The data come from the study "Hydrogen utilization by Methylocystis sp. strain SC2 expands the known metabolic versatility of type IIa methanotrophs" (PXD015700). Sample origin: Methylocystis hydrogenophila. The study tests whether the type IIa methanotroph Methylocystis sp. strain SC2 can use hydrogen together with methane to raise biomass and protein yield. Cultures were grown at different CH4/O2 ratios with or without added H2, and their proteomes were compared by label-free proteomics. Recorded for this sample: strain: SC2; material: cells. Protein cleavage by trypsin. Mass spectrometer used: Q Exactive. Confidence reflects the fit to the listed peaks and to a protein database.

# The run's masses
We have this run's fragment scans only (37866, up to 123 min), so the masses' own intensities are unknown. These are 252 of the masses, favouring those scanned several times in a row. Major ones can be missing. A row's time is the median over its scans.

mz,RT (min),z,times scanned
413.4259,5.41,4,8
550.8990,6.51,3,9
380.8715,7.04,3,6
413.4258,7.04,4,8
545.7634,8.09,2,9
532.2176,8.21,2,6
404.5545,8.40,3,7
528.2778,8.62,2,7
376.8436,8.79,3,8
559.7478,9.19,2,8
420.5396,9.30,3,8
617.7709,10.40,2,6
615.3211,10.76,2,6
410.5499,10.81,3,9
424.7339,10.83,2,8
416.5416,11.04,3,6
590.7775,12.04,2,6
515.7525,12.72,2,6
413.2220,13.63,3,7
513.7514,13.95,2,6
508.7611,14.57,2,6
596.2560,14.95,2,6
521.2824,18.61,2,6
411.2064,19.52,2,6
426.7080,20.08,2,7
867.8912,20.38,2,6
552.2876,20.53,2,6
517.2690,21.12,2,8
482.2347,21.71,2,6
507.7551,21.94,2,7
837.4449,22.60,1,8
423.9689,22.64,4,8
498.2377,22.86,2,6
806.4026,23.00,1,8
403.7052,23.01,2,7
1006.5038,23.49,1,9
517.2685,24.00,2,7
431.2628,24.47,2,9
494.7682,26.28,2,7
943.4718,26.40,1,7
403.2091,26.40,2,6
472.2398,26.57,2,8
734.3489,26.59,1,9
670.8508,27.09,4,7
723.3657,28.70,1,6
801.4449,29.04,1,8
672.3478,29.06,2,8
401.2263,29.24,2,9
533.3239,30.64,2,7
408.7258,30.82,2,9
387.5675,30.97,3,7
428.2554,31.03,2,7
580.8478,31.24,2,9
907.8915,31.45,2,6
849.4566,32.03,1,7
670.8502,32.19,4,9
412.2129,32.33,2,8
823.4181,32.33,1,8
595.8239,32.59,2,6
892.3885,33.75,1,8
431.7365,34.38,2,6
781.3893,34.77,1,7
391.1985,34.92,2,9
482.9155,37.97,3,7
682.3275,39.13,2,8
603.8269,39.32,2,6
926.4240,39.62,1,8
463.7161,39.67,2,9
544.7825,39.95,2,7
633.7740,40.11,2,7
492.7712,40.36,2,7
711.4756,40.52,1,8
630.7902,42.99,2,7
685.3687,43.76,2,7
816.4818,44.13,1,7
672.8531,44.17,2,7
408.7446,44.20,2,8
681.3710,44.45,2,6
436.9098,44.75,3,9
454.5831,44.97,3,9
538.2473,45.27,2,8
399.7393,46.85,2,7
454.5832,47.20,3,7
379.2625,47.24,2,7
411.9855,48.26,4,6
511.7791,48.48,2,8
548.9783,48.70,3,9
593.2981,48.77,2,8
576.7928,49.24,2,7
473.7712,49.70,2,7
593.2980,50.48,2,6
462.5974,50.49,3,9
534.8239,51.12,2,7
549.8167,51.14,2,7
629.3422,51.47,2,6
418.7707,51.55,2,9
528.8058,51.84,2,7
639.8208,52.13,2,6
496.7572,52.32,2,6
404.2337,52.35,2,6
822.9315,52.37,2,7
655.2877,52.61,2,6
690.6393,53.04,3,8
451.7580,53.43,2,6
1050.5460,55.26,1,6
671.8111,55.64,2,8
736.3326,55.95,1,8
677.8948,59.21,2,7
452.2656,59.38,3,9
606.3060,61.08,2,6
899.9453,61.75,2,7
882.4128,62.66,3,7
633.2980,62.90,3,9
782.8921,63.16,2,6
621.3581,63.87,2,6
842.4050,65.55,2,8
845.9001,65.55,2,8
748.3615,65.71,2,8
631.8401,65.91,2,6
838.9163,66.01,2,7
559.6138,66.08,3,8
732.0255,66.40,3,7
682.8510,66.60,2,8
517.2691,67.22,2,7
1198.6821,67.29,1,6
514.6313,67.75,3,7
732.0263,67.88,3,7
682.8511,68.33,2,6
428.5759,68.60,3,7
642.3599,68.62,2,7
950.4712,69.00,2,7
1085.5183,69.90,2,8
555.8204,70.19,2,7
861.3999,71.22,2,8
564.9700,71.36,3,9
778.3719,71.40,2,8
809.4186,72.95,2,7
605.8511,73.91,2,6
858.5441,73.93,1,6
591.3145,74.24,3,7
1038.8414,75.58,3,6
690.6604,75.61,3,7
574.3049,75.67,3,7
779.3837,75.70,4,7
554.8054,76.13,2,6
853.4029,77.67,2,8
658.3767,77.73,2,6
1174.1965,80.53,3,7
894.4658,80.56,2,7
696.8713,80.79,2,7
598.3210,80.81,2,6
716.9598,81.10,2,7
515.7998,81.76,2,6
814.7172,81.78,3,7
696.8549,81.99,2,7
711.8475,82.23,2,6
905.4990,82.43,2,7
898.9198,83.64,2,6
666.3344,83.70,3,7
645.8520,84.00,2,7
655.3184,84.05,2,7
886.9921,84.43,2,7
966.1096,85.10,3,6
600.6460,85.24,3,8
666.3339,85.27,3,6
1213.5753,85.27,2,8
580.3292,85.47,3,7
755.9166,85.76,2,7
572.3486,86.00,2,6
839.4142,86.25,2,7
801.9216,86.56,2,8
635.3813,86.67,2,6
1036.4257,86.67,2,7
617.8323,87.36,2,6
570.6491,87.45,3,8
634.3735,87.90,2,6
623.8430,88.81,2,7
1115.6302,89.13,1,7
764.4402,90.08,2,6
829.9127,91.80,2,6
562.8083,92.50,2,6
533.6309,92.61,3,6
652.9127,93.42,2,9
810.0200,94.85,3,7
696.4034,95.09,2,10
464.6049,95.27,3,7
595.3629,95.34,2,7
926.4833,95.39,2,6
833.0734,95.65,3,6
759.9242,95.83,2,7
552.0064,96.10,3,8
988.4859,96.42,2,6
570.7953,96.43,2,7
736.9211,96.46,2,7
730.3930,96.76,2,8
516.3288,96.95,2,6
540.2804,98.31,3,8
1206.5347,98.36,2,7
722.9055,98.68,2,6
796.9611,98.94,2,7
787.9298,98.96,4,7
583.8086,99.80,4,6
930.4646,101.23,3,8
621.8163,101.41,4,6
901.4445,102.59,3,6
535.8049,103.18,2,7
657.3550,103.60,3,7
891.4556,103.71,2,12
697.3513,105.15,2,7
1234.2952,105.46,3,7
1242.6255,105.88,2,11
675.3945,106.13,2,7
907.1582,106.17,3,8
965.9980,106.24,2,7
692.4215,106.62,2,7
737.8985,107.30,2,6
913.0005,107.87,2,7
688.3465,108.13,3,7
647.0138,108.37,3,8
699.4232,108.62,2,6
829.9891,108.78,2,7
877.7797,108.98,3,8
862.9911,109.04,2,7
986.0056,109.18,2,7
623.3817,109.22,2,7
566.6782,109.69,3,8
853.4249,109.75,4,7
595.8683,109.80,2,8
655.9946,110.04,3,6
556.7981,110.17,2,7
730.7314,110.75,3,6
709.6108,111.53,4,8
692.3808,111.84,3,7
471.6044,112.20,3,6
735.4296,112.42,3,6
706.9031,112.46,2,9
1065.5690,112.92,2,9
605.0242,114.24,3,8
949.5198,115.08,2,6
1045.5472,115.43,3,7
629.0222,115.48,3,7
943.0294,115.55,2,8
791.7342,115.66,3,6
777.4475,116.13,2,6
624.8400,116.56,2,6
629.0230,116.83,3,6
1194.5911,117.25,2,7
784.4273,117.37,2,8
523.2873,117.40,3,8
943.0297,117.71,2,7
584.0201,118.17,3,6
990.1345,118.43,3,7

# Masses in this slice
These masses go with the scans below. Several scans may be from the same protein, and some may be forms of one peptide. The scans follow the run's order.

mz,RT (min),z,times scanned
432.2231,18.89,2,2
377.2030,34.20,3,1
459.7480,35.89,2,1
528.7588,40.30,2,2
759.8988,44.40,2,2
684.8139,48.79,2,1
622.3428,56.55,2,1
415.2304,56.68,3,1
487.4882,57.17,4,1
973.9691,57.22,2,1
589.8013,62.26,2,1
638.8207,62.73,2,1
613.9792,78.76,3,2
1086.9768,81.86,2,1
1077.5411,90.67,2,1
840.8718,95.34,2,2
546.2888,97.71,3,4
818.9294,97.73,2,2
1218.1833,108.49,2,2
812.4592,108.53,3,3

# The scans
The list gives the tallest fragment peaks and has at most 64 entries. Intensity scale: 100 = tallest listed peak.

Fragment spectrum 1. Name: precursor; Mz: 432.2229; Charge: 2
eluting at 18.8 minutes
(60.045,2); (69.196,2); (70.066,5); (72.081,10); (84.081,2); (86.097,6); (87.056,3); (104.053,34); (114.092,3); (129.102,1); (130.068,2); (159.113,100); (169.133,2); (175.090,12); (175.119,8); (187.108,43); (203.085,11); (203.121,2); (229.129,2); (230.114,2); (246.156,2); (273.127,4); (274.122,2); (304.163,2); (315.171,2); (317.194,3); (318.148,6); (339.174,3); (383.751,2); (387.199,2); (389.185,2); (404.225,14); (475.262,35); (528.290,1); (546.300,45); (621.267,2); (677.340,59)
Best hit: no peptide assigned

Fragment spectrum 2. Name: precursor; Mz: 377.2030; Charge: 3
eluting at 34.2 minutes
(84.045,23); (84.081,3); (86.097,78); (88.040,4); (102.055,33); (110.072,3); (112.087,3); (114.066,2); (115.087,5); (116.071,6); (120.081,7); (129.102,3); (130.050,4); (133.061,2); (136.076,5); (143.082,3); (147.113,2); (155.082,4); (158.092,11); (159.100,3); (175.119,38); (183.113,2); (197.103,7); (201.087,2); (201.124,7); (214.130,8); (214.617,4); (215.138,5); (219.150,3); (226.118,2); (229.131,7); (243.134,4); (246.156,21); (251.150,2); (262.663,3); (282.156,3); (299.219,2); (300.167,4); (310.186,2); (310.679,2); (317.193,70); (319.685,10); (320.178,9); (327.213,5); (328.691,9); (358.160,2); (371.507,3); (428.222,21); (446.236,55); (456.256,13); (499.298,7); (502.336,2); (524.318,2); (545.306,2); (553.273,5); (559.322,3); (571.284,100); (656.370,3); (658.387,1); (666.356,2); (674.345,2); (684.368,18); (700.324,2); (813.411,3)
Best hit: GRLEDLEAAR - 0.99
Source protein: Indole-3-glycerol phosphate synthase (trpC, A0ABX6EKE5, Methylocystis rosea)
Assignments: 84.045 = Imm-E-H2O, 86.097 = Imm-L/I, 88.040 = Imm-D, 102.055 = Imm-E, 112.087 = Imm-R-NH3, 115.087 = int(AA-CO), 143.082 = int(AA), 158.092 = y1-NH3, 159.100 = y3^2, 175.119 = y1, 197.103 = b2-NH3, 201.087 = int(EA), 214.130 = b2, 214.617 = y4-H2O^2, 215.138 = int(LE-CO), 229.131 = y2-NH3, 243.134 = int(LE), 246.156 = y2, 299.219 = a3, 300.167 = y3-NH3, 310.186 = b3-NH3, 317.193 = y3, 327.213 = b3, 358.160 = int(LED), 428.222 = y4-H2O, 446.236 = y4, 456.256 = b4, 553.273 = b5-H2O, 559.322 = y5, 571.284 = b5, 656.370 = a6, 666.356 = b6-H2O, 674.345 = y6, 684.368 = b6, 813.411 = b7

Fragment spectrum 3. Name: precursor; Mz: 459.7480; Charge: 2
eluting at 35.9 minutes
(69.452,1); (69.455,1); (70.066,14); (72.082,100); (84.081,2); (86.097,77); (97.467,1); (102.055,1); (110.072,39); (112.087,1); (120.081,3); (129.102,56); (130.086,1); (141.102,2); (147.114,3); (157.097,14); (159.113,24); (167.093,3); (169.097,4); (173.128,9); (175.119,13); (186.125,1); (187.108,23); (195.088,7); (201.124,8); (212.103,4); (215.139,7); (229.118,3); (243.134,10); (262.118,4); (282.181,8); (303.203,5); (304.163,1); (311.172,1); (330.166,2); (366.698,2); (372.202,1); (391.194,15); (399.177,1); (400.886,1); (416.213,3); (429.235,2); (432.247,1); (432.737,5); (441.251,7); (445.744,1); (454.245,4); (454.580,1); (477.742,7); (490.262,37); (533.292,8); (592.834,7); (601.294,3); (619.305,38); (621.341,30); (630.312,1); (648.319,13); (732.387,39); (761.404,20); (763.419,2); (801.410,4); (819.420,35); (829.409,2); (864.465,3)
Best hit: VSLEVSER - 0.99
Source protein: Indole-3-glycerol phosphate synthase (trpC, A0ABX6EKE5, Methylocystis rosea)
Assignments: 72.082 = Imm-V, 86.097 = Imm-L/I, 102.055 = Imm-E, 112.087 = Imm-R-NH3, 159.113 = a2, 169.097 = b2-H2O, 173.128 = int(SL-CO), 175.119 = y1, 187.108 = b2, 201.124 = int(SL), 215.139 = int(LE-CO), 229.118 = int(EV), 243.134 = int(LE), 282.181 = b3-H2O, 304.163 = y2, 330.166 = int(SLE), 366.698 = y6^2, 391.194 = y3, 429.235 = b4, 490.262 = y4, 601.294 = y5-H2O, 619.305 = y5, 732.387 = y6, 801.410 = y7-H2O, 819.420 = y7

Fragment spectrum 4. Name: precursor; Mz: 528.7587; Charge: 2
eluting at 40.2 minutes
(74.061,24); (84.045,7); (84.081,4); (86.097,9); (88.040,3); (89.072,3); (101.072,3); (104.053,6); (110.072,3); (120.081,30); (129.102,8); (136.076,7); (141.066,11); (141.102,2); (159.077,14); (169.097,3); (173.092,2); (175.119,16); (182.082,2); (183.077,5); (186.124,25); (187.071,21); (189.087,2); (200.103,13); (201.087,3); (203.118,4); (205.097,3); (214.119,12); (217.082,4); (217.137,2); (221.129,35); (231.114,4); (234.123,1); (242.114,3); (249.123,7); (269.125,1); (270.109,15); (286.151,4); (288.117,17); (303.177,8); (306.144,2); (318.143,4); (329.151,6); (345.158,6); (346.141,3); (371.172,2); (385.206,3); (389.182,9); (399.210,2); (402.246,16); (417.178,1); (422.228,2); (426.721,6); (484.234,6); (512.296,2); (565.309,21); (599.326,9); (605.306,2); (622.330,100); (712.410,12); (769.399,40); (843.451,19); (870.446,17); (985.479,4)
Best hit: ADTFGYVQR - 0.99
Source protein: Pyrophosphate--fructose 6-phosphate 1-phosphotransferase (pfp, A0ABX6EL37, Methylocystis rosea)
Assignments: 74.061 = Imm-T, 84.045 = Imm-Q-NH3, 88.040 = Imm-D, 101.072 = Imm-Q, 120.081 = Imm-F, 136.076 = Imm-Y, 159.077 = a2, 175.119 = y1, 187.071 = b2, 189.087 = int(DT-CO), 205.097 = int(FG), 217.082 = int(DT), 221.129 = int(TF-CO), 231.114 = int(TF-H2O), 249.123 = int(TF), 270.109 = b3-H2O, 286.151 = y2-NH3, 288.117 = b3, 303.177 = y2, 306.144 = int(TFG), 385.206 = y6^2, 402.246 = y3, 417.178 = b4-H2O, 426.721 = y7-H2O^2, 484.234 = y8-H2O^2, 565.309 = y4, 605.306 = y5-NH3, 622.330 = y5, 769.399 = y6, 870.446 = y7, 985.479 = y8

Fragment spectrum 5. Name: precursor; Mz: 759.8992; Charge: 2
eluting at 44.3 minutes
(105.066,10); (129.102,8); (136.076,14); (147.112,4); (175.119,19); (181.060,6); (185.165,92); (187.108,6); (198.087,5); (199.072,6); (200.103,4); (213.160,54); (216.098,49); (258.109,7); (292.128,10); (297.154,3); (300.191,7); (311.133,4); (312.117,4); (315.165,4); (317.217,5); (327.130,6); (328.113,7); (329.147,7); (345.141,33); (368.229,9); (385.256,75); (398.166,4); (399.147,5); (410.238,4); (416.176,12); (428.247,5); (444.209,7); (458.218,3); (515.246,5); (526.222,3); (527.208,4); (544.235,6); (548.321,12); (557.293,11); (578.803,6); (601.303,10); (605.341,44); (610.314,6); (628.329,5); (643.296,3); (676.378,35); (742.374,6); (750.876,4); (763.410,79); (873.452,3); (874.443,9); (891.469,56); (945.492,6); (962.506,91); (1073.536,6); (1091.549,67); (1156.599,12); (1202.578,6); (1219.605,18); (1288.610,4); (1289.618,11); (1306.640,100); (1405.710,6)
Best hit: IVSQEAQSAGYPLR - 0.99
Source protein: Pyrophosphate--fructose 6-phosphate 1-phosphotransferase (pfp, A0ABX6EL37, Methylocystis rosea)
Assignments: 136.076 = Imm-Y, 175.119 = y1, 185.165 = a2, 187.108 = int(VS), 198.087 = int(SQ-H2O), 200.103 = int(AQ), 213.160 = b2, 216.098 = int(SQ), 258.109 = int(QE), 292.128 = int(AGY), 297.154 = int(VSQ-H2O), 300.191 = b3, 311.133 = int(QEA-H2O), 315.165 = int(VSQ), 327.130 = int(SQE-H2O), 329.147 = int(QEA), 345.141 = int(SQE), 368.229 = y3-NH3, 385.256 = y3, 410.238 = b4-H2O, 416.176 = int(SQEA), 428.247 = b4, 444.209 = int(VSQE), 548.321 = y4, 557.293 = b5, 601.303 = y11-H2O^2, 605.341 = y5, 628.329 = b6, 676.378 = y6, 763.410 = y7, 873.452 = y8-H2O, 874.443 = y8-NH3, 891.469 = y8, 962.506 = y9, 1073.536 = y10-H2O, 1091.549 = y10, 1202.578 = y11-NH3, 1219.605 = y11, 1289.618 = y12-NH3, 1306.640 = y12, 1405.710 = y13

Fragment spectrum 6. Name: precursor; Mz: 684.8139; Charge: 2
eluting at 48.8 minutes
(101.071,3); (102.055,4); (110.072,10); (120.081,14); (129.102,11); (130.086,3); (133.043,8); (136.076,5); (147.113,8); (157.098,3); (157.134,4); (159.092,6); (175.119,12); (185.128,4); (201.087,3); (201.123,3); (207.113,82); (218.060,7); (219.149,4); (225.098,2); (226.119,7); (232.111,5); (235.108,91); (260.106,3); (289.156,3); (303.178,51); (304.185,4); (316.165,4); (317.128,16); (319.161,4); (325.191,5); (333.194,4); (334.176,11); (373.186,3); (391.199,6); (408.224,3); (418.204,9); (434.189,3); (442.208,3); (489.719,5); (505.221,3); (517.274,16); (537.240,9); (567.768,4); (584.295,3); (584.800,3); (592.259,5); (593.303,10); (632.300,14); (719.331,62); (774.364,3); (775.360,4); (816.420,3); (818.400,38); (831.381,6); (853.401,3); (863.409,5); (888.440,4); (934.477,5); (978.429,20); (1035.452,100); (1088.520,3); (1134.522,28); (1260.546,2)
Best hit: SFVGC[Carbamidomethyl]VSDVDQR - 0.99
Source protein: Pyrophosphate--fructose 6-phosphate 1-phosphotransferase (pfp, A0ABX6EL37, Methylocystis rosea)
Assignments: 101.071 = Imm-Q, 120.081 = Imm-F, 129.102 = int(VG-CO), 133.043 = Imm-C(cam), 157.098 = int(VG), 175.119 = y1, 207.113 = a2, 218.060 = int(GC[Carbamidomethyl]), 232.111 = int(C[Carbamidomethyl]V-CO), 235.108 = b2, 260.106 = int(C[Carbamidomethyl]V), 303.178 = y2, 316.165 = b3-H2O, 317.128 = int(VGC[Carbamidomethyl]), 334.176 = b3, 373.186 = b4-H2O, 391.199 = b4, 418.204 = y3, 489.719 = y8^2, 517.274 = y4, 567.768 = y10^2, 632.300 = y5, 719.331 = y6, 818.400 = y7, 978.429 = y8, 1035.452 = y9, 1134.522 = y10

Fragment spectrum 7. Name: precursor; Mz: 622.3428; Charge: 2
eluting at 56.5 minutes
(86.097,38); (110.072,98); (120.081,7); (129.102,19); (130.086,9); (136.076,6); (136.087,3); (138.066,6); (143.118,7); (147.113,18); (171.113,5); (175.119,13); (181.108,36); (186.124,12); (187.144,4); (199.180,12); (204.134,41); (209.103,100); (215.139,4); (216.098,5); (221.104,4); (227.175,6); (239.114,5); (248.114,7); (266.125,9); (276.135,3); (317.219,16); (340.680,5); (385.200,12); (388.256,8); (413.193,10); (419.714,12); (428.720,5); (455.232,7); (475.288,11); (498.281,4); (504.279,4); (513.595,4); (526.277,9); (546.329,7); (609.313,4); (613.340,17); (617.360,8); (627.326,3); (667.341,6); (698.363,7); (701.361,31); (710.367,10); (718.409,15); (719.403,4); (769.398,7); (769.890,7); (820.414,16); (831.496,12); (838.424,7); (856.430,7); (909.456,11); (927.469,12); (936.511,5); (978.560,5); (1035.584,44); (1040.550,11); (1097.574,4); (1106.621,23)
Best hit: HAGFLTAASALGK - 0.99
Source protein: Pyrophosphate--fructose 6-phosphate 1-phosphotransferase (pfp, A0ABX6EL37, Methylocystis rosea)
Assignments: 86.097 = Imm-L/I, 110.072 = Imm-H, 120.081 = Imm-F, 129.102 = y1-H2O, 130.086 = y1-NH3, 143.118 = int(LG-CO), 147.113 = y1, 171.113 = int(LG), 181.108 = a2, 186.124 = y2-H2O, 187.144 = int(LT-CO), 204.134 = y2, 209.103 = b2, 215.139 = int(LT), 248.114 = b3-H2O, 266.125 = b3, 276.135 = int(AGF), 317.219 = y3, 340.680 = b7-H2O^2, 385.200 = b8^2, 388.256 = y4, 413.193 = b4, 419.714 = b9-H2O^2, 428.720 = b9^2, 455.232 = b10-H2O^2, 475.288 = y5, 498.281 = a5, 526.277 = b5, 546.329 = y6, 609.313 = b6-H2O, 613.340 = precursor-H2O^2, 617.360 = y7, 627.326 = b6, 698.363 = b7, 718.409 = y8, 769.398 = b8, 831.496 = y9, 838.424 = b9-H2O, 856.430 = b9, 909.456 = b10-H2O, 927.469 = b10, 978.560 = y10, 1035.584 = y11, 1040.550 = b11, 1097.574 = b12, 1106.621 = y12

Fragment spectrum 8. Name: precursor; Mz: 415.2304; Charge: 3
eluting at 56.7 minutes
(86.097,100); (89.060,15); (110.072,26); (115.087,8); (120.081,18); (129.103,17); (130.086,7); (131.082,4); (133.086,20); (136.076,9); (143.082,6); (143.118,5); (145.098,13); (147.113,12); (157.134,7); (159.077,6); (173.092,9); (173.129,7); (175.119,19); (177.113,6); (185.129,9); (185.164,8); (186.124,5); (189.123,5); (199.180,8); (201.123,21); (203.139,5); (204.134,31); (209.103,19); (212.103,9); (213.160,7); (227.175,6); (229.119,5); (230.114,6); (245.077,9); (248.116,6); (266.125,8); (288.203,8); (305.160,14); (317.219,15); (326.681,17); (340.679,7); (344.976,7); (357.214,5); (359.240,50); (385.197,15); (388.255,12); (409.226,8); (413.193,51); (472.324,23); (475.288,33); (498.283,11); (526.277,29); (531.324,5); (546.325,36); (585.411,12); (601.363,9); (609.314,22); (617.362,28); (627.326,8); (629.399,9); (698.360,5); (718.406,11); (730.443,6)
Same neutral mass as scan 7, in a different charge state and at about the same time. Shared peaks include scan 7's y1, y2, y3, y4, y5, y6, y7 and y8.
Best hit: HAGFLTAASALGK - 0.99
Source protein: Pyrophosphate--fructose 6-phosphate 1-phosphotransferase (pfp, A0ABX6EL37, Methylocystis rosea)
Assignments: 86.097 = Imm-L/I, 110.072 = Imm-H, 115.087 = int(AA-CO), 120.081 = Imm-F, 129.103 = y1-H2O, 130.086 = y1-NH3, 131.082 = int(AS-CO), 143.082 = int(AA), 145.098 = int(TA-CO), 147.113 = y1, 157.134 = int(AL-CO), 159.077 = int(AS), 173.092 = int(TA), 185.129 = int(AL), 186.124 = y2-H2O, 204.134 = y2, 209.103 = b2, 212.103 = int(AAS-H2O), 230.114 = int(AAS), 248.116 = b3-H2O, 266.125 = b3, 305.160 = b6-H2O^2, 317.219 = y3, 340.679 = b7-H2O^2, 357.214 = int(LTAA), 385.197 = a4, 388.255 = y4, 409.226 = precursor-H2O^3, 413.193 = b4, 475.288 = y5, 498.283 = a5, 526.277 = b5, 546.325 = y6, 609.314 = b6-H2O, 617.362 = y7, 627.326 = b6, 698.360 = b7, 718.406 = y8

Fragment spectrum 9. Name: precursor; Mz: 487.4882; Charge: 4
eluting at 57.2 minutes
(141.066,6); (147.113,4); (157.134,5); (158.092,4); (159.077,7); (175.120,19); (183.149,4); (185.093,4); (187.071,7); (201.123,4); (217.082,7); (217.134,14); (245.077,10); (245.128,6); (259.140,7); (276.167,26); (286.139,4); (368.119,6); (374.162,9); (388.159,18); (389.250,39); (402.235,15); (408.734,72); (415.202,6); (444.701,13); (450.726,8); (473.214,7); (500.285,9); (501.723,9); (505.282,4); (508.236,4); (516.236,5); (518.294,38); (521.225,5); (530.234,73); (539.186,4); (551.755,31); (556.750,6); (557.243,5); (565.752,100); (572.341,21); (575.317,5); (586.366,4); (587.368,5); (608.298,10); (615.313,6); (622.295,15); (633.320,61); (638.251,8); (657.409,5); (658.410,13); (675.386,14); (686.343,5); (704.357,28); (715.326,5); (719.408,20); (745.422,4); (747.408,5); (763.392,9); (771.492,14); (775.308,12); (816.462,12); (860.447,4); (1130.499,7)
Best hit: DDHGNVHLGGGALADELTR - 0.99
Source protein: Pyrophosphate--fructose 6-phosphate 1-phosphotransferase (pfp, A0ABX6EL37, Methylocystis rosea)
Assignments: 158.092 = y1-NH3, 159.077 = int(AD-CO), 175.120 = y1, 187.071 = int(AD), 217.082 = int(DE-CO), 245.077 = int(DE), 259.140 = y2-NH3, 276.167 = y2, 368.119 = b3, 388.159 = b7^2, 389.250 = y3, 415.202 = b13^3, 444.701 = b8^2, 473.214 = b9^2, 500.285 = y4-H2O, 501.723 = b10^2, 518.294 = y4, 521.225 = b11-H2O^2, 530.234 = b11^2, 539.186 = b5, 556.750 = b12-H2O^2, 557.243 = b12-NH3^2, 565.752 = b12^2, 615.313 = y5-H2O, 622.295 = b13^2, 633.320 = y5, 638.251 = b6, 686.343 = y6-H2O, 704.357 = y6, 715.326 = b15^2, 775.308 = b7, 1130.499 = b12

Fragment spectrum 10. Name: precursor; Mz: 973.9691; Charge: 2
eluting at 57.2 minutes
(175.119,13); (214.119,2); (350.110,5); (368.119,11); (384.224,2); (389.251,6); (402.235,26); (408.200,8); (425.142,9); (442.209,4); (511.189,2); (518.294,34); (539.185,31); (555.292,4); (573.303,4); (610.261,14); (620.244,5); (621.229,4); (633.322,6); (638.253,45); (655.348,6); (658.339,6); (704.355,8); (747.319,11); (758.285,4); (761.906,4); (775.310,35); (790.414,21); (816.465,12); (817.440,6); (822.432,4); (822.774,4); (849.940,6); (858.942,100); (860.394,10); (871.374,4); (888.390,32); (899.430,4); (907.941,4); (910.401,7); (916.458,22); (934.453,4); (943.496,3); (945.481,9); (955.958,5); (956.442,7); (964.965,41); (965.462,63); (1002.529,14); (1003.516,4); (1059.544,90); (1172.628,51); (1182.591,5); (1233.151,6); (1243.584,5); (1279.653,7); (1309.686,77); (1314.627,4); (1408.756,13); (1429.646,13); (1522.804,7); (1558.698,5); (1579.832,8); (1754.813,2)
Same neutral mass as scan 9, in a different charge state and at about the same time. Recurring here: that scan's b5, b6, b7, y1, y3, y4, y5 and y6.
Best hit: DDHGNVHLGGGALADELTR - 0.99
Source protein: Pyrophosphate--fructose 6-phosphate 1-phosphotransferase (pfp, A0ABX6EL37, Methylocystis rosea)
Assignments: 175.119 = y1, 214.119 = int(NV), 350.110 = b3-H2O, 368.119 = b3, 389.251 = y3, 408.200 = int(HGNV), 425.142 = b4, 511.189 = a5, 518.294 = y4, 539.185 = b5, 610.261 = a6, 620.244 = b6-H2O, 621.229 = b6-NH3, 633.322 = y5, 638.253 = b6, 655.348 = y13^2, 704.355 = y6, 747.319 = a7, 758.285 = b7-NH3, 761.906 = y15^2, 775.310 = b7, 790.414 = y16^2, 817.440 = y7, 849.940 = y17-H2O^2, 858.942 = y17^2, 871.374 = b8-NH3, 888.390 = b8, 907.941 = y18-NH3^2, 916.458 = y18^2, 964.965 = precursor-H2O^2, 965.462 = precursor-NH3^2, 1002.529 = y10, 1059.544 = y11, 1172.628 = y12, 1243.584 = b13, 1309.686 = y13, 1314.627 = b14, 1408.756 = y14, 1429.646 = b15, 1522.804 = y15, 1558.698 = b16, 1579.832 = y16, 1754.813 = b18-H2O

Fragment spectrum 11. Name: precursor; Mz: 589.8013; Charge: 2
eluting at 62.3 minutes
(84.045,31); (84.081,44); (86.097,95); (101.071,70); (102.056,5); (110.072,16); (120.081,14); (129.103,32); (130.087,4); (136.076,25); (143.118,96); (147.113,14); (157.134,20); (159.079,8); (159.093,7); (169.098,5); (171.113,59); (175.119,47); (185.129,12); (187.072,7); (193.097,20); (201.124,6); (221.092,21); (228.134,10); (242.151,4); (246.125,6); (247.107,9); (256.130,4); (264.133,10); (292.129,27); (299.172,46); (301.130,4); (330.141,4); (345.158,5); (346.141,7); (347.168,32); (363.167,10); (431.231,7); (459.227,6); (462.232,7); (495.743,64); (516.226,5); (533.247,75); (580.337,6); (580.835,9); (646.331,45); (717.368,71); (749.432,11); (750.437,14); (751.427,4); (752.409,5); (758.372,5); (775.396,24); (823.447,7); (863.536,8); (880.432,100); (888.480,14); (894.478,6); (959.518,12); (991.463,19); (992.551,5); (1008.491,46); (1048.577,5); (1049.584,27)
Best hit: AVQYALWGDR - 0.50 / AVQYAIWGDR - 0.50
I/L variants: identical fragment masses.
Source protein: Pyrophosphate--fructose 6-phosphate 1-phosphotransferase (pfp, A0ABX6EL37, Methylocystis rosea)
Assignments, assuming the first: 84.045 = Imm-Q-NH3, 86.097 = Imm-L/I, 101.071 = Imm-Q, 136.076 = Imm-Y, 143.118 = a2, 157.134 = int(AL-CO), 159.093 = Imm-W, 171.113 = b2, 175.119 = y1, 185.129 = int(AL), 228.134 = int(VQ), 264.133 = int(QY-CO), 292.129 = int(QY), 299.172 = b3, 330.141 = y3-NH3, 347.168 = y3, 363.167 = int(QYA), 462.232 = b4, 495.743 = y8-H2O^2, 516.226 = y4-NH3, 533.247 = y4, 646.331 = y5, 717.368 = y6, 880.432 = y7, 991.463 = y8-NH3, 1008.491 = y8

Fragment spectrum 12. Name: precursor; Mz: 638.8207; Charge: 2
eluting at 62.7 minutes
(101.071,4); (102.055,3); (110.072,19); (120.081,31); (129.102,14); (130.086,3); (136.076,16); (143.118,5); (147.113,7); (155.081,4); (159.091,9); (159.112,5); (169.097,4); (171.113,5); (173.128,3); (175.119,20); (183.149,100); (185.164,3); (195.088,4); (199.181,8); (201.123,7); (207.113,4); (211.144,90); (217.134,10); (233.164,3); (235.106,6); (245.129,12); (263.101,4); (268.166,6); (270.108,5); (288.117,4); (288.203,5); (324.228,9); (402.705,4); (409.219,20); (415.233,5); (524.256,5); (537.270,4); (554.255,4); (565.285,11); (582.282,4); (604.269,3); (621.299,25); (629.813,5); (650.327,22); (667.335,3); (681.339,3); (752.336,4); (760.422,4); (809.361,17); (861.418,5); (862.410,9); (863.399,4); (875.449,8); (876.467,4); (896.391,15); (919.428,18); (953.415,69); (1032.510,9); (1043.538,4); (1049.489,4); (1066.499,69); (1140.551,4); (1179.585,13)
Best hit: PLLGSGMPDAYR - 0.99
Source protein: Pyrophosphate--fructose 6-phosphate 1-phosphotransferase (pfp, A0ABX6EL37, Methylocystis rosea)
Assignments: 136.076 = Imm-Y, 143.118 = int(LG-CO), 171.113 = int(LG), 175.119 = y1, 183.149 = a2, 207.113 = int(AY-CO), 211.144 = b2, 235.106 = int(AY), 324.228 = b3, 409.219 = y3, 604.269 = y5-NH3, 621.299 = y5, 629.813 = precursor-H2O^2, 752.336 = y6, 809.361 = y7, 896.391 = y8, 953.415 = y9, 1066.499 = y10, 1179.585 = y11

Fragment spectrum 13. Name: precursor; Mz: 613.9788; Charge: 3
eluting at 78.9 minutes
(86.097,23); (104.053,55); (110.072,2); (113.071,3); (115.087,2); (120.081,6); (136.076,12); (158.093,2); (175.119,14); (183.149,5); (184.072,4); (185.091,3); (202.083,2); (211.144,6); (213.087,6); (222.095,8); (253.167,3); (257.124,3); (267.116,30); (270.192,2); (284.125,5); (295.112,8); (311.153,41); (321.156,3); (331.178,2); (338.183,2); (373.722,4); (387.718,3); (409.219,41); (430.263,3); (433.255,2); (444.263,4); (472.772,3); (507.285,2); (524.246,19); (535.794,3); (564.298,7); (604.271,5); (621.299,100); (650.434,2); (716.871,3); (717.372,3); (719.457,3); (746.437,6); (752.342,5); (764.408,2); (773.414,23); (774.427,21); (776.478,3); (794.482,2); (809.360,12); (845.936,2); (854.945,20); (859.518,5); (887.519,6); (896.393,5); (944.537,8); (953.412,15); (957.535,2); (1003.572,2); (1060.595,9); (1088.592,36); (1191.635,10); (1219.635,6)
Relative to scan 12, the neutral mass is about 563.29 Da heavier. The peaks in common include scan 12's y1, y3, y5, y6, y7, y8 and y9. Shifted by that mass: that scan's b2 to 774.427 (b6 here), b3 to 887.519 (b7 here).
Best hit: MYLRPLLGSGMPDAYR - 0.99
Source protein: Pyrophosphate--fructose 6-phosphate 1-phosphotransferase (pfp, A0ABX6EL37, Methylocystis rosea)
Assignments: 86.097 = Imm-L/I, 104.053 = Imm-M, 136.076 = Imm-Y, 158.093 = y1-NH3, 175.119 = y1, 183.149 = int(PL-CO), 184.072 = int(GSG-H2O), 185.091 = int(PD-CO), 202.083 = int(GSG), 211.144 = int(PL), 213.087 = int(PD), 267.116 = a2, 270.192 = int(LR), 284.125 = int(PDA), 295.112 = b2, 311.153 = y5^2, 321.156 = y2-NH3, 331.178 = b5^2, 338.183 = y2, 387.718 = b6^2, 409.219 = y3, 433.255 = int(YLR), 444.263 = b7^2, 472.772 = b8^2, 507.285 = b9-H2O^2, 524.246 = y4, 535.794 = b10-H2O^2, 564.298 = b4, 604.271 = y5-NH3, 621.299 = y5, 716.871 = y13^2, 717.372 = y13^2 M+1, 746.437 = a6, 752.342 = y6, 764.408 = y14-H2O^2, 773.414 = y14^2, 774.427 = b6, 809.360 = y7, 845.936 = y15-H2O^2, 854.945 = y15^2, 859.518 = a7, 887.519 = b7, 896.393 = y8, 944.537 = b8, 953.412 = y9, 1060.595 = a10, 1088.592 = b10, 1191.635 = a11, 1219.635 = b11

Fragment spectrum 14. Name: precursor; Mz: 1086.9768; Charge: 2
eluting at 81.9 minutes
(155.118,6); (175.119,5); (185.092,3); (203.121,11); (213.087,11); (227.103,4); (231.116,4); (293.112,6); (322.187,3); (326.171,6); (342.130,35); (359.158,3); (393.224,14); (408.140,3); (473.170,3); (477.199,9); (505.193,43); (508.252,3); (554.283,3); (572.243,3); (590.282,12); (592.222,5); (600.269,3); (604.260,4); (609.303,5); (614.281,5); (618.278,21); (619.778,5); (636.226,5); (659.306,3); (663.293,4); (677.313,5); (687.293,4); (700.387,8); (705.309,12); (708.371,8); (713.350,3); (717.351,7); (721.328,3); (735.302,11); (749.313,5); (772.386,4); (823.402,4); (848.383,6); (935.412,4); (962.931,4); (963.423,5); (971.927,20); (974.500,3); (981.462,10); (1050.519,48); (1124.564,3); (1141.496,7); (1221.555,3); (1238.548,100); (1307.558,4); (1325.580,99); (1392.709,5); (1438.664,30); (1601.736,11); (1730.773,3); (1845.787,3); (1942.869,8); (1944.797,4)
Best hit: VMPDEYISPC[Carbamidomethyl]GTDVTDAFR - 0.99
Source protein: Pyrophosphate--fructose 6-phosphate 1-phosphotransferase (pfp, A0ABX6EL37, Methylocystis rosea)
Assignments: 175.119 = y1, 185.092 = int(SP), 203.121 = a2, 213.087 = int(PD), 231.116 = b2, 293.112 = int(EY), 322.187 = y2, 342.130 = int(PDE), 393.224 = y3, 408.140 = int(DEY), 473.170 = int(MPDE), 505.193 = int(PDEY), 508.252 = y4, 572.243 = b5, 609.303 = y5, 618.278 = int(PDEYI), 619.778 = y11^2, 663.293 = y12^2, 705.309 = int(PDEYIS), 708.371 = y6, 735.302 = b6, 823.402 = y7, 848.383 = b7, 935.412 = b8, 962.931 = y17-H2O^2, 963.423 = y17-NH3^2, 971.927 = y17^2, 981.462 = y9, 1141.496 = y10, 1238.548 = y11, 1307.558 = y12-H2O, 1325.580 = y12, 1438.664 = y13, 1601.736 = y14, 1730.773 = y15, 1845.787 = y16, 1942.869 = y17

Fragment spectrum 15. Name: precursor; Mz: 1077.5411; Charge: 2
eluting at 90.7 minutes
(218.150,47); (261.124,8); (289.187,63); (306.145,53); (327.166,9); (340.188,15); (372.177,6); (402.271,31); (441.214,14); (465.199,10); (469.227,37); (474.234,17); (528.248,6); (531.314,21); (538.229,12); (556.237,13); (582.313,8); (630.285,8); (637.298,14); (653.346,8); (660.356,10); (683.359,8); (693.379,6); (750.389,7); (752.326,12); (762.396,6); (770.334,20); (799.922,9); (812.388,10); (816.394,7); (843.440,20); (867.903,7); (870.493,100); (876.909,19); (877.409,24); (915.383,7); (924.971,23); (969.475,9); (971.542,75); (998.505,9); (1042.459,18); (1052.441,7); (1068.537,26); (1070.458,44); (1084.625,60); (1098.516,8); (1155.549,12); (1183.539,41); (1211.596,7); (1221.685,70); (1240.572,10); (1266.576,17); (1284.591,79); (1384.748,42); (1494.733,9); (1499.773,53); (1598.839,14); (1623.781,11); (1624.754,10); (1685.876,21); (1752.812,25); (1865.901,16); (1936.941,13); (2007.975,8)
Best hit: TGFYSVDYHLTPLEQ[Deamidated]IAAK - 0.99
Source protein: a variant or close relative of Pyrophosphate--fructose 6-phosphate 1-phosphotransferase (pfp, A0ABX6EL37, Methylocystis rosea)
Assignments: 218.150 = y2, 289.187 = y3, 306.145 = b3, 340.188 = int(PLE), 372.177 = int(LEQ[Deamidated]), 402.271 = y4, 465.199 = int(YSVD), 469.227 = int(PLEQ[Deamidated]), 528.248 = a5, 531.314 = y5, 538.229 = b5-H2O, 556.237 = b5, 582.313 = int(PLEQ[Deamidated]I), 637.298 = b6-H2O, 653.346 = int(PLEQ[Deamidated]IA), 660.356 = y6, 750.389 = y13^2, 752.326 = b7-H2O, 770.334 = b7, 799.922 = y14^2, 812.388 = b14^2, 843.440 = y15^2, 867.903 = b15-H2O^2, 870.493 = y8, 876.909 = b15^2, 877.409 = b15^2 M+1, 915.383 = b8-H2O, 924.971 = y16^2, 971.542 = y9, 998.505 = y17^2, 1042.459 = a9, 1052.441 = b9-H2O, 1068.537 = precursor-H2O^2, 1070.458 = b9, 1084.625 = y10, 1155.549 = a10, 1183.539 = b10, 1221.685 = y11, 1266.576 = b11-H2O, 1284.591 = b11, 1384.748 = y12, 1494.733 = b13, 1499.773 = y13, 1598.839 = y14, 1623.781 = b14, 1685.876 = y15, 1752.812 = b15, 1865.901 = b16, 1936.941 = b17, 2007.975 = b18

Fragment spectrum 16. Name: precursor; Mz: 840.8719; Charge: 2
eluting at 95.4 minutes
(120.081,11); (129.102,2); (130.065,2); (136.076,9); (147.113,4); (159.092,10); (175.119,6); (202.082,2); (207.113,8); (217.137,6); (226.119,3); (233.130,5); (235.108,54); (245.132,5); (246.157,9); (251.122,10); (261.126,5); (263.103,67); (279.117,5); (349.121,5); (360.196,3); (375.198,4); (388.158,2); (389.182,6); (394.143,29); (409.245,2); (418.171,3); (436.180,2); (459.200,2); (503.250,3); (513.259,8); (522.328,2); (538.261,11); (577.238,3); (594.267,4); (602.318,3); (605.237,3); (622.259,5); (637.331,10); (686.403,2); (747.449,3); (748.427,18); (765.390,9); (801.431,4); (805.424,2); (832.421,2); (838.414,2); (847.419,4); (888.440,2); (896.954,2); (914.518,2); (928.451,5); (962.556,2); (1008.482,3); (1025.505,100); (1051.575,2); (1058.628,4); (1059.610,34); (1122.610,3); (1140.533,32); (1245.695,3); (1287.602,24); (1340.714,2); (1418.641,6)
Best hit: DFMFDPYQVYEAR - 0.99
Source protein: Indole-3-glycerol phosphate synthase (trpC, A0ABX6EKE5, Methylocystis rosea)
Assignments: 120.081 = Imm-F, 136.076 = Imm-Y, 175.119 = y1, 233.130 = int(PY-CO), 235.108 = a2, 246.157 = y2, 251.122 = int(FM-CO), 261.126 = int(PY), 263.103 = b2, 279.117 = int(FM), 375.198 = y3, 389.182 = int(PYQ), 394.143 = b3, 513.259 = y8^2, 538.261 = y4, 637.331 = y5, 765.390 = y6, 928.451 = y7, 1008.482 = y8-NH3, 1025.505 = y8, 1140.533 = y9, 1287.602 = y10, 1418.641 = y11

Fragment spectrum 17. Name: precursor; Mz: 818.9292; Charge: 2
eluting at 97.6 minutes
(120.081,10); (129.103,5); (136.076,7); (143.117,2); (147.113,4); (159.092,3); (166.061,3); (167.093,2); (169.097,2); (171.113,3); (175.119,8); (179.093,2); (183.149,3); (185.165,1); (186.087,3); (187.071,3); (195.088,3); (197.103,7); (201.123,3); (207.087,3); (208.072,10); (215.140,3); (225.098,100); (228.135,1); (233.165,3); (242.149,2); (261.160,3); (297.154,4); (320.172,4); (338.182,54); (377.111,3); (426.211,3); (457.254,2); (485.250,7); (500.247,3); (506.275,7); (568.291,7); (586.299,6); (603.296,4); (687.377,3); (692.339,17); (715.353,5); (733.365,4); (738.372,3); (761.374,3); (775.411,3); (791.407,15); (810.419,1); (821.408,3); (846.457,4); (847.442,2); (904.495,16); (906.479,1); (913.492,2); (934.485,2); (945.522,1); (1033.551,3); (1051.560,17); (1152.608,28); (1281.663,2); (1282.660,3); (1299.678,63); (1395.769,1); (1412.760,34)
Best hit: SHIFTFLVGESLMR - 0.99
Source protein: Indole-3-glycerol phosphate synthase (trpC, A0ABX6EKE5, Methylocystis rosea)
Assignments: 120.081 = Imm-F, 175.119 = y1, 187.071 = int(GE), 197.103 = a2, 201.123 = int(SL), 207.087 = b2-H2O, 225.098 = b2, 233.165 = int(IF-CO), 261.160 = int(IF), 320.172 = b3-H2O, 338.182 = b3, 457.254 = a4, 485.250 = b4, 506.275 = y4, 568.291 = b5-H2O, 586.299 = b5, 692.339 = y6, 715.353 = b6-H2O, 733.365 = b6, 775.411 = y13^2, 791.407 = y7, 810.419 = precursor-NH3^2, 846.457 = b7, 904.495 = y8, 945.522 = b8, 1033.551 = y9-H2O, 1051.560 = y9, 1152.608 = y10, 1281.663 = y11-H2O, 1282.660 = y11-NH3, 1299.678 = y11, 1412.760 = y12

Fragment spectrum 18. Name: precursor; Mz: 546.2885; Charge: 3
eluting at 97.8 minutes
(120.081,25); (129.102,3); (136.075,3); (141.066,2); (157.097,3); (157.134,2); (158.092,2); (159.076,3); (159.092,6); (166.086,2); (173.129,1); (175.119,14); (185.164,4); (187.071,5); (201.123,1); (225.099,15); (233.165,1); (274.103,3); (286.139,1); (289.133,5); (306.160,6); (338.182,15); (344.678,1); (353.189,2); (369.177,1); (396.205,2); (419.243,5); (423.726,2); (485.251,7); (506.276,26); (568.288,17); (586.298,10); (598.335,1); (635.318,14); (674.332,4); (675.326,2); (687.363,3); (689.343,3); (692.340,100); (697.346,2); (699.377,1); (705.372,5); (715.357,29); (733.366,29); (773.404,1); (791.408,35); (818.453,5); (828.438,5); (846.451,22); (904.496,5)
Same neutral mass as scan 17, at another charge and at about the same time. Shared peaks include that scan's b5, b6, b7, y1, y4, y6, y7 and y8.
Best hit: SHIFTFLVGESLMR - 0.99
Source protein: Indole-3-glycerol phosphate synthase (trpC, A0ABX6EKE5, Methylocystis rosea)
Assignments: 120.081 = Imm-F, 129.102 = int(VG-CO), 157.097 = int(VG), 158.092 = y1-NH3, 159.076 = int(GE-CO), 173.129 = int(SL-CO), 175.119 = y1, 187.071 = int(GE), 201.123 = int(SL), 225.099 = b2, 274.103 = int(GES), 286.139 = int(VGE), 289.133 = y2-NH3, 306.160 = y2, 338.182 = b3, 396.205 = y7^2, 419.243 = y3, 423.726 = b7^2, 485.251 = b4, 506.276 = y4, 568.288 = b5-H2O, 586.298 = b5, 635.318 = y5, 674.332 = y6-H2O, 692.340 = y6, 705.372 = a6, 715.357 = b6-H2O, 733.366 = b6, 773.404 = y7-H2O, 791.408 = y7, 818.453 = a7, 828.438 = b7-H2O, 846.451 = b7, 904.496 = y8

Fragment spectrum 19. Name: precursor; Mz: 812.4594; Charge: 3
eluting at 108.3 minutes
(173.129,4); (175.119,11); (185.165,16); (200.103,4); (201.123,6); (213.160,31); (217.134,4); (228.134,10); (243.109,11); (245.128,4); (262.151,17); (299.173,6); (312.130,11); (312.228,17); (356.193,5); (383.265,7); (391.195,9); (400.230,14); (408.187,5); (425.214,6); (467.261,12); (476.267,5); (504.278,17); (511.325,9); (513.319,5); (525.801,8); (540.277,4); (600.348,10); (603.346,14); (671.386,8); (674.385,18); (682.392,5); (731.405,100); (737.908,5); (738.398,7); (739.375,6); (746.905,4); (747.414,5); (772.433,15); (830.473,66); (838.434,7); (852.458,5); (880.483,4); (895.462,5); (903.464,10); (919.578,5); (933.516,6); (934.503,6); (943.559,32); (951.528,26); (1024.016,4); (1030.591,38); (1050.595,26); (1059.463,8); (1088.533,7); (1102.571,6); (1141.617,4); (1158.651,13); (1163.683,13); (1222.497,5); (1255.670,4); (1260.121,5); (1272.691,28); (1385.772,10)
Best hit: VLVAQGGGPTAVINQSLVGAVLESR - 0.99
Source protein: Pyrophosphate--fructose 6-phosphate 1-phosphotransferase (pfp, A0ABX6EL37, Methylocystis rosea)
Assignments: 173.129 = int(SL-CO), 175.119 = y1, 185.165 = a2, 200.103 = int(AQ), 201.123 = int(SL), 213.160 = b2, 228.134 = int(IN), 243.109 = int(NQ), 245.128 = y2-NH3, 262.151 = y2, 299.173 = int(VAQ), 312.228 = b3, 356.193 = int(INQ), 383.265 = b4, 391.195 = y3, 504.278 = y4, 511.325 = b5, 603.346 = y5, 674.385 = y6, 682.392 = b8, 731.405 = y7, 830.473 = y8, 880.483 = b10, 933.516 = b11-H2O, 943.559 = y9, 951.528 = b11, 1030.591 = y10, 1050.595 = b12, 1141.617 = y11-NH3, 1158.651 = y11, 1163.683 = b13, 1255.670 = y12-NH3, 1272.691 = y12, 1385.772 = y13

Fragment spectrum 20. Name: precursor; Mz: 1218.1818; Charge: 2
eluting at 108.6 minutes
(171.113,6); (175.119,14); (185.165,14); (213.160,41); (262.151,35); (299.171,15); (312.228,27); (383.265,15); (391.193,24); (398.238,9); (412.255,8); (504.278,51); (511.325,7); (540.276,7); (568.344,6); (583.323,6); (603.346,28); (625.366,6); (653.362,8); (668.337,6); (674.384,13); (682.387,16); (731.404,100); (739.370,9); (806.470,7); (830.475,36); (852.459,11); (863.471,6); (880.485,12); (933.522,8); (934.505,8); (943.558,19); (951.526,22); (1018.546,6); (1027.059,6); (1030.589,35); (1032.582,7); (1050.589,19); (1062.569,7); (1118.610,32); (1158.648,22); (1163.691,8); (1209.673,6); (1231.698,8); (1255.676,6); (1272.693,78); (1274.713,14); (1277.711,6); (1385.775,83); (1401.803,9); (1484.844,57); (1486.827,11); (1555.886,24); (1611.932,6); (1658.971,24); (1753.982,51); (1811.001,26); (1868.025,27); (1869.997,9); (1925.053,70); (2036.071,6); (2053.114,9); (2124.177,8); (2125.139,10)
Same neutral mass as scan 19, in a different charge state and at about the same time. Shared peaks include that scan's y6, y7, y8, y9, y10, y11, y12 and y13.
Best hit: VLVAQGGGPTAVINQSLVGAVLESR - 0.99
Source protein: Pyrophosphate--fructose 6-phosphate 1-phosphotransferase (pfp, A0ABX6EL37, Methylocystis rosea)
Assignments: 171.113 = int(VA), 175.119 = y1, 185.165 = a2, 213.160 = b2, 262.151 = y2, 299.171 = int(VAQ), 312.228 = b3, 383.265 = b4, 391.193 = y3, 398.238 = int(AVIN), 412.255 = int(LVAQ), 504.278 = y4, 511.325 = b5, 568.344 = b6, 603.346 = y5, 625.366 = b7, 674.384 = y6, 682.387 = b8, 731.404 = y7, 830.475 = y8, 880.485 = b10, 933.522 = b11-H2O, 943.558 = y9, 951.526 = b11, 1018.546 = y21-NH3^2, 1027.059 = y21^2, 1030.589 = y10, 1032.582 = b12-H2O, 1050.589 = b12, 1062.569 = y22^2, 1158.648 = y11, 1209.673 = precursor-NH3^2, 1272.693 = y12, 1277.711 = b14, 1385.775 = y13, 1484.844 = y14, 1555.886 = y15, 1753.982 = y17, 1811.001 = y18, 1868.025 = y19, 1925.053 = y20, 2036.071 = y21-NH3, 2053.114 = y21

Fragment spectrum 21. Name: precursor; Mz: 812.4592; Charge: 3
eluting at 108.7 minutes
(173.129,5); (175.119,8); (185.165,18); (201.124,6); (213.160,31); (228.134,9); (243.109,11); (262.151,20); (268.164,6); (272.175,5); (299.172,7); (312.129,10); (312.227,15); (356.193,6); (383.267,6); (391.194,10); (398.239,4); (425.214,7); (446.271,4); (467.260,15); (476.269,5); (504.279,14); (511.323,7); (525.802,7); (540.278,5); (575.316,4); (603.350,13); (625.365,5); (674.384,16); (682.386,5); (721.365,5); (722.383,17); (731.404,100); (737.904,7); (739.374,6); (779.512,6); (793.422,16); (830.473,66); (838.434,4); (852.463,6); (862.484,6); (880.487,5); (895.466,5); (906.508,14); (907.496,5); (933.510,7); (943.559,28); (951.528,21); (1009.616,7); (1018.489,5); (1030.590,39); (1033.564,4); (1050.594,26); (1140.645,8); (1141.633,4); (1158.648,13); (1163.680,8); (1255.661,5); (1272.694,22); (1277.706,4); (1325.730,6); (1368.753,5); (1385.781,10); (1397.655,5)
Same precursor as scan 19 and at about the same time. The peaks in common include that scan's y6, y7, y8, y9, y10, y11, y12 and y13.
Best hit: VLVAQGGGPTAVINQSLVGAVLESR - 0.99
Source protein: Pyrophosphate--fructose 6-phosphate 1-phosphotransferase (pfp, A0ABX6EL37, Methylocystis rosea)
Assignments: 173.129 = int(SL-CO), 175.119 = y1, 185.165 = a2, 201.124 = int(SL), 213.160 = b2, 228.134 = int(IN), 243.109 = int(NQ), 262.151 = y2, 299.172 = int(VAQ), 312.227 = b3, 356.193 = int(INQ), 383.267 = b4, 391.194 = y3, 398.239 = int(AVIN), 504.279 = y4, 511.323 = b5, 603.350 = y5, 625.365 = b7, 674.384 = y6, 682.386 = b8, 731.404 = y7, 830.473 = y8, 862.484 = b10-H2O, 880.487 = b10, 933.510 = b11-H2O, 943.559 = y9, 951.528 = b11, 1030.590 = y10, 1033.564 = b12-NH3, 1050.594 = b12, 1140.645 = y11-H2O, 1141.633 = y11-NH3, 1158.648 = y11, 1163.680 = b13, 1255.661 = y12-NH3, 1272.694 = y12, 1368.753 = y13-NH3, 1385.781 = y13

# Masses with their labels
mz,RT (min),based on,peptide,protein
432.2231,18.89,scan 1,unassigned,-
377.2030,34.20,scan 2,GRLEDLEAAR,trpC
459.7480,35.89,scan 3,VSLEVSER,trpC
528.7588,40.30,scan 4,ADTFGYVQR,pfp
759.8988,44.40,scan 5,IVSQEAQSAGYPLR,pfp
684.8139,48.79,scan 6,SFVGC[Carbamidomethyl]VSDVDQR,pfp
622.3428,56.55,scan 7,HAGFLTAASALGK,pfp
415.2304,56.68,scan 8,HAGFLTAASALGK,pfp
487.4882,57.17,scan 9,DDHGNVHLGGGALADELTR,pfp
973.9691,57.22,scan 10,DDHGNVHLGGGALADELTR,pfp
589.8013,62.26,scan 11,AVQYALWGDR (I or L uncertain),pfp
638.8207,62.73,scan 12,PLLGSGMPDAYR,pfp
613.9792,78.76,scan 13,MYLRPLLGSGMPDAYR,pfp
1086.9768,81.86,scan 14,VMPDEYISPC[Carbamidomethyl]GTDVTDAFR,pfp
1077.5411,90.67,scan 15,TGFYSVDYHLTPLEQ[Deamidated]IAAK,a variant or close relative of pfp
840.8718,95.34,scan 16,DFMFDPYQVYEAR,trpC
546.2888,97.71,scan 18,SHIFTFLVGESLMR,trpC
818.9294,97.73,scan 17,SHIFTFLVGESLMR,trpC
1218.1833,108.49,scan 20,VLVAQGGGPTAVINQSLVGAVLESR,pfp
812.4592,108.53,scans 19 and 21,VLVAQGGGPTAVINQSLVGAVLESR,pfp

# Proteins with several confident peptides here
- Scans 2, 3, 16, 17 and 18: 4 peptides of Indole-3-glycerol phosphate synthase (trpC, A0ABX6EKE5, Methylocystis rosea). These scans cover residues 102-111, 122-134, 200-207 and 236-249 of its 279 residues.
- Scans 4, 5, 6, 7, 8, 9, 10, 11, 12, 13, 14, 15, 19, 20 and 21: 11 peptides of Pyrophosphate--fructose 6-phosphate 1-phosphotransferase (pfp, A0ABX6EL37, Methylocystis rosea) or of its close relatives.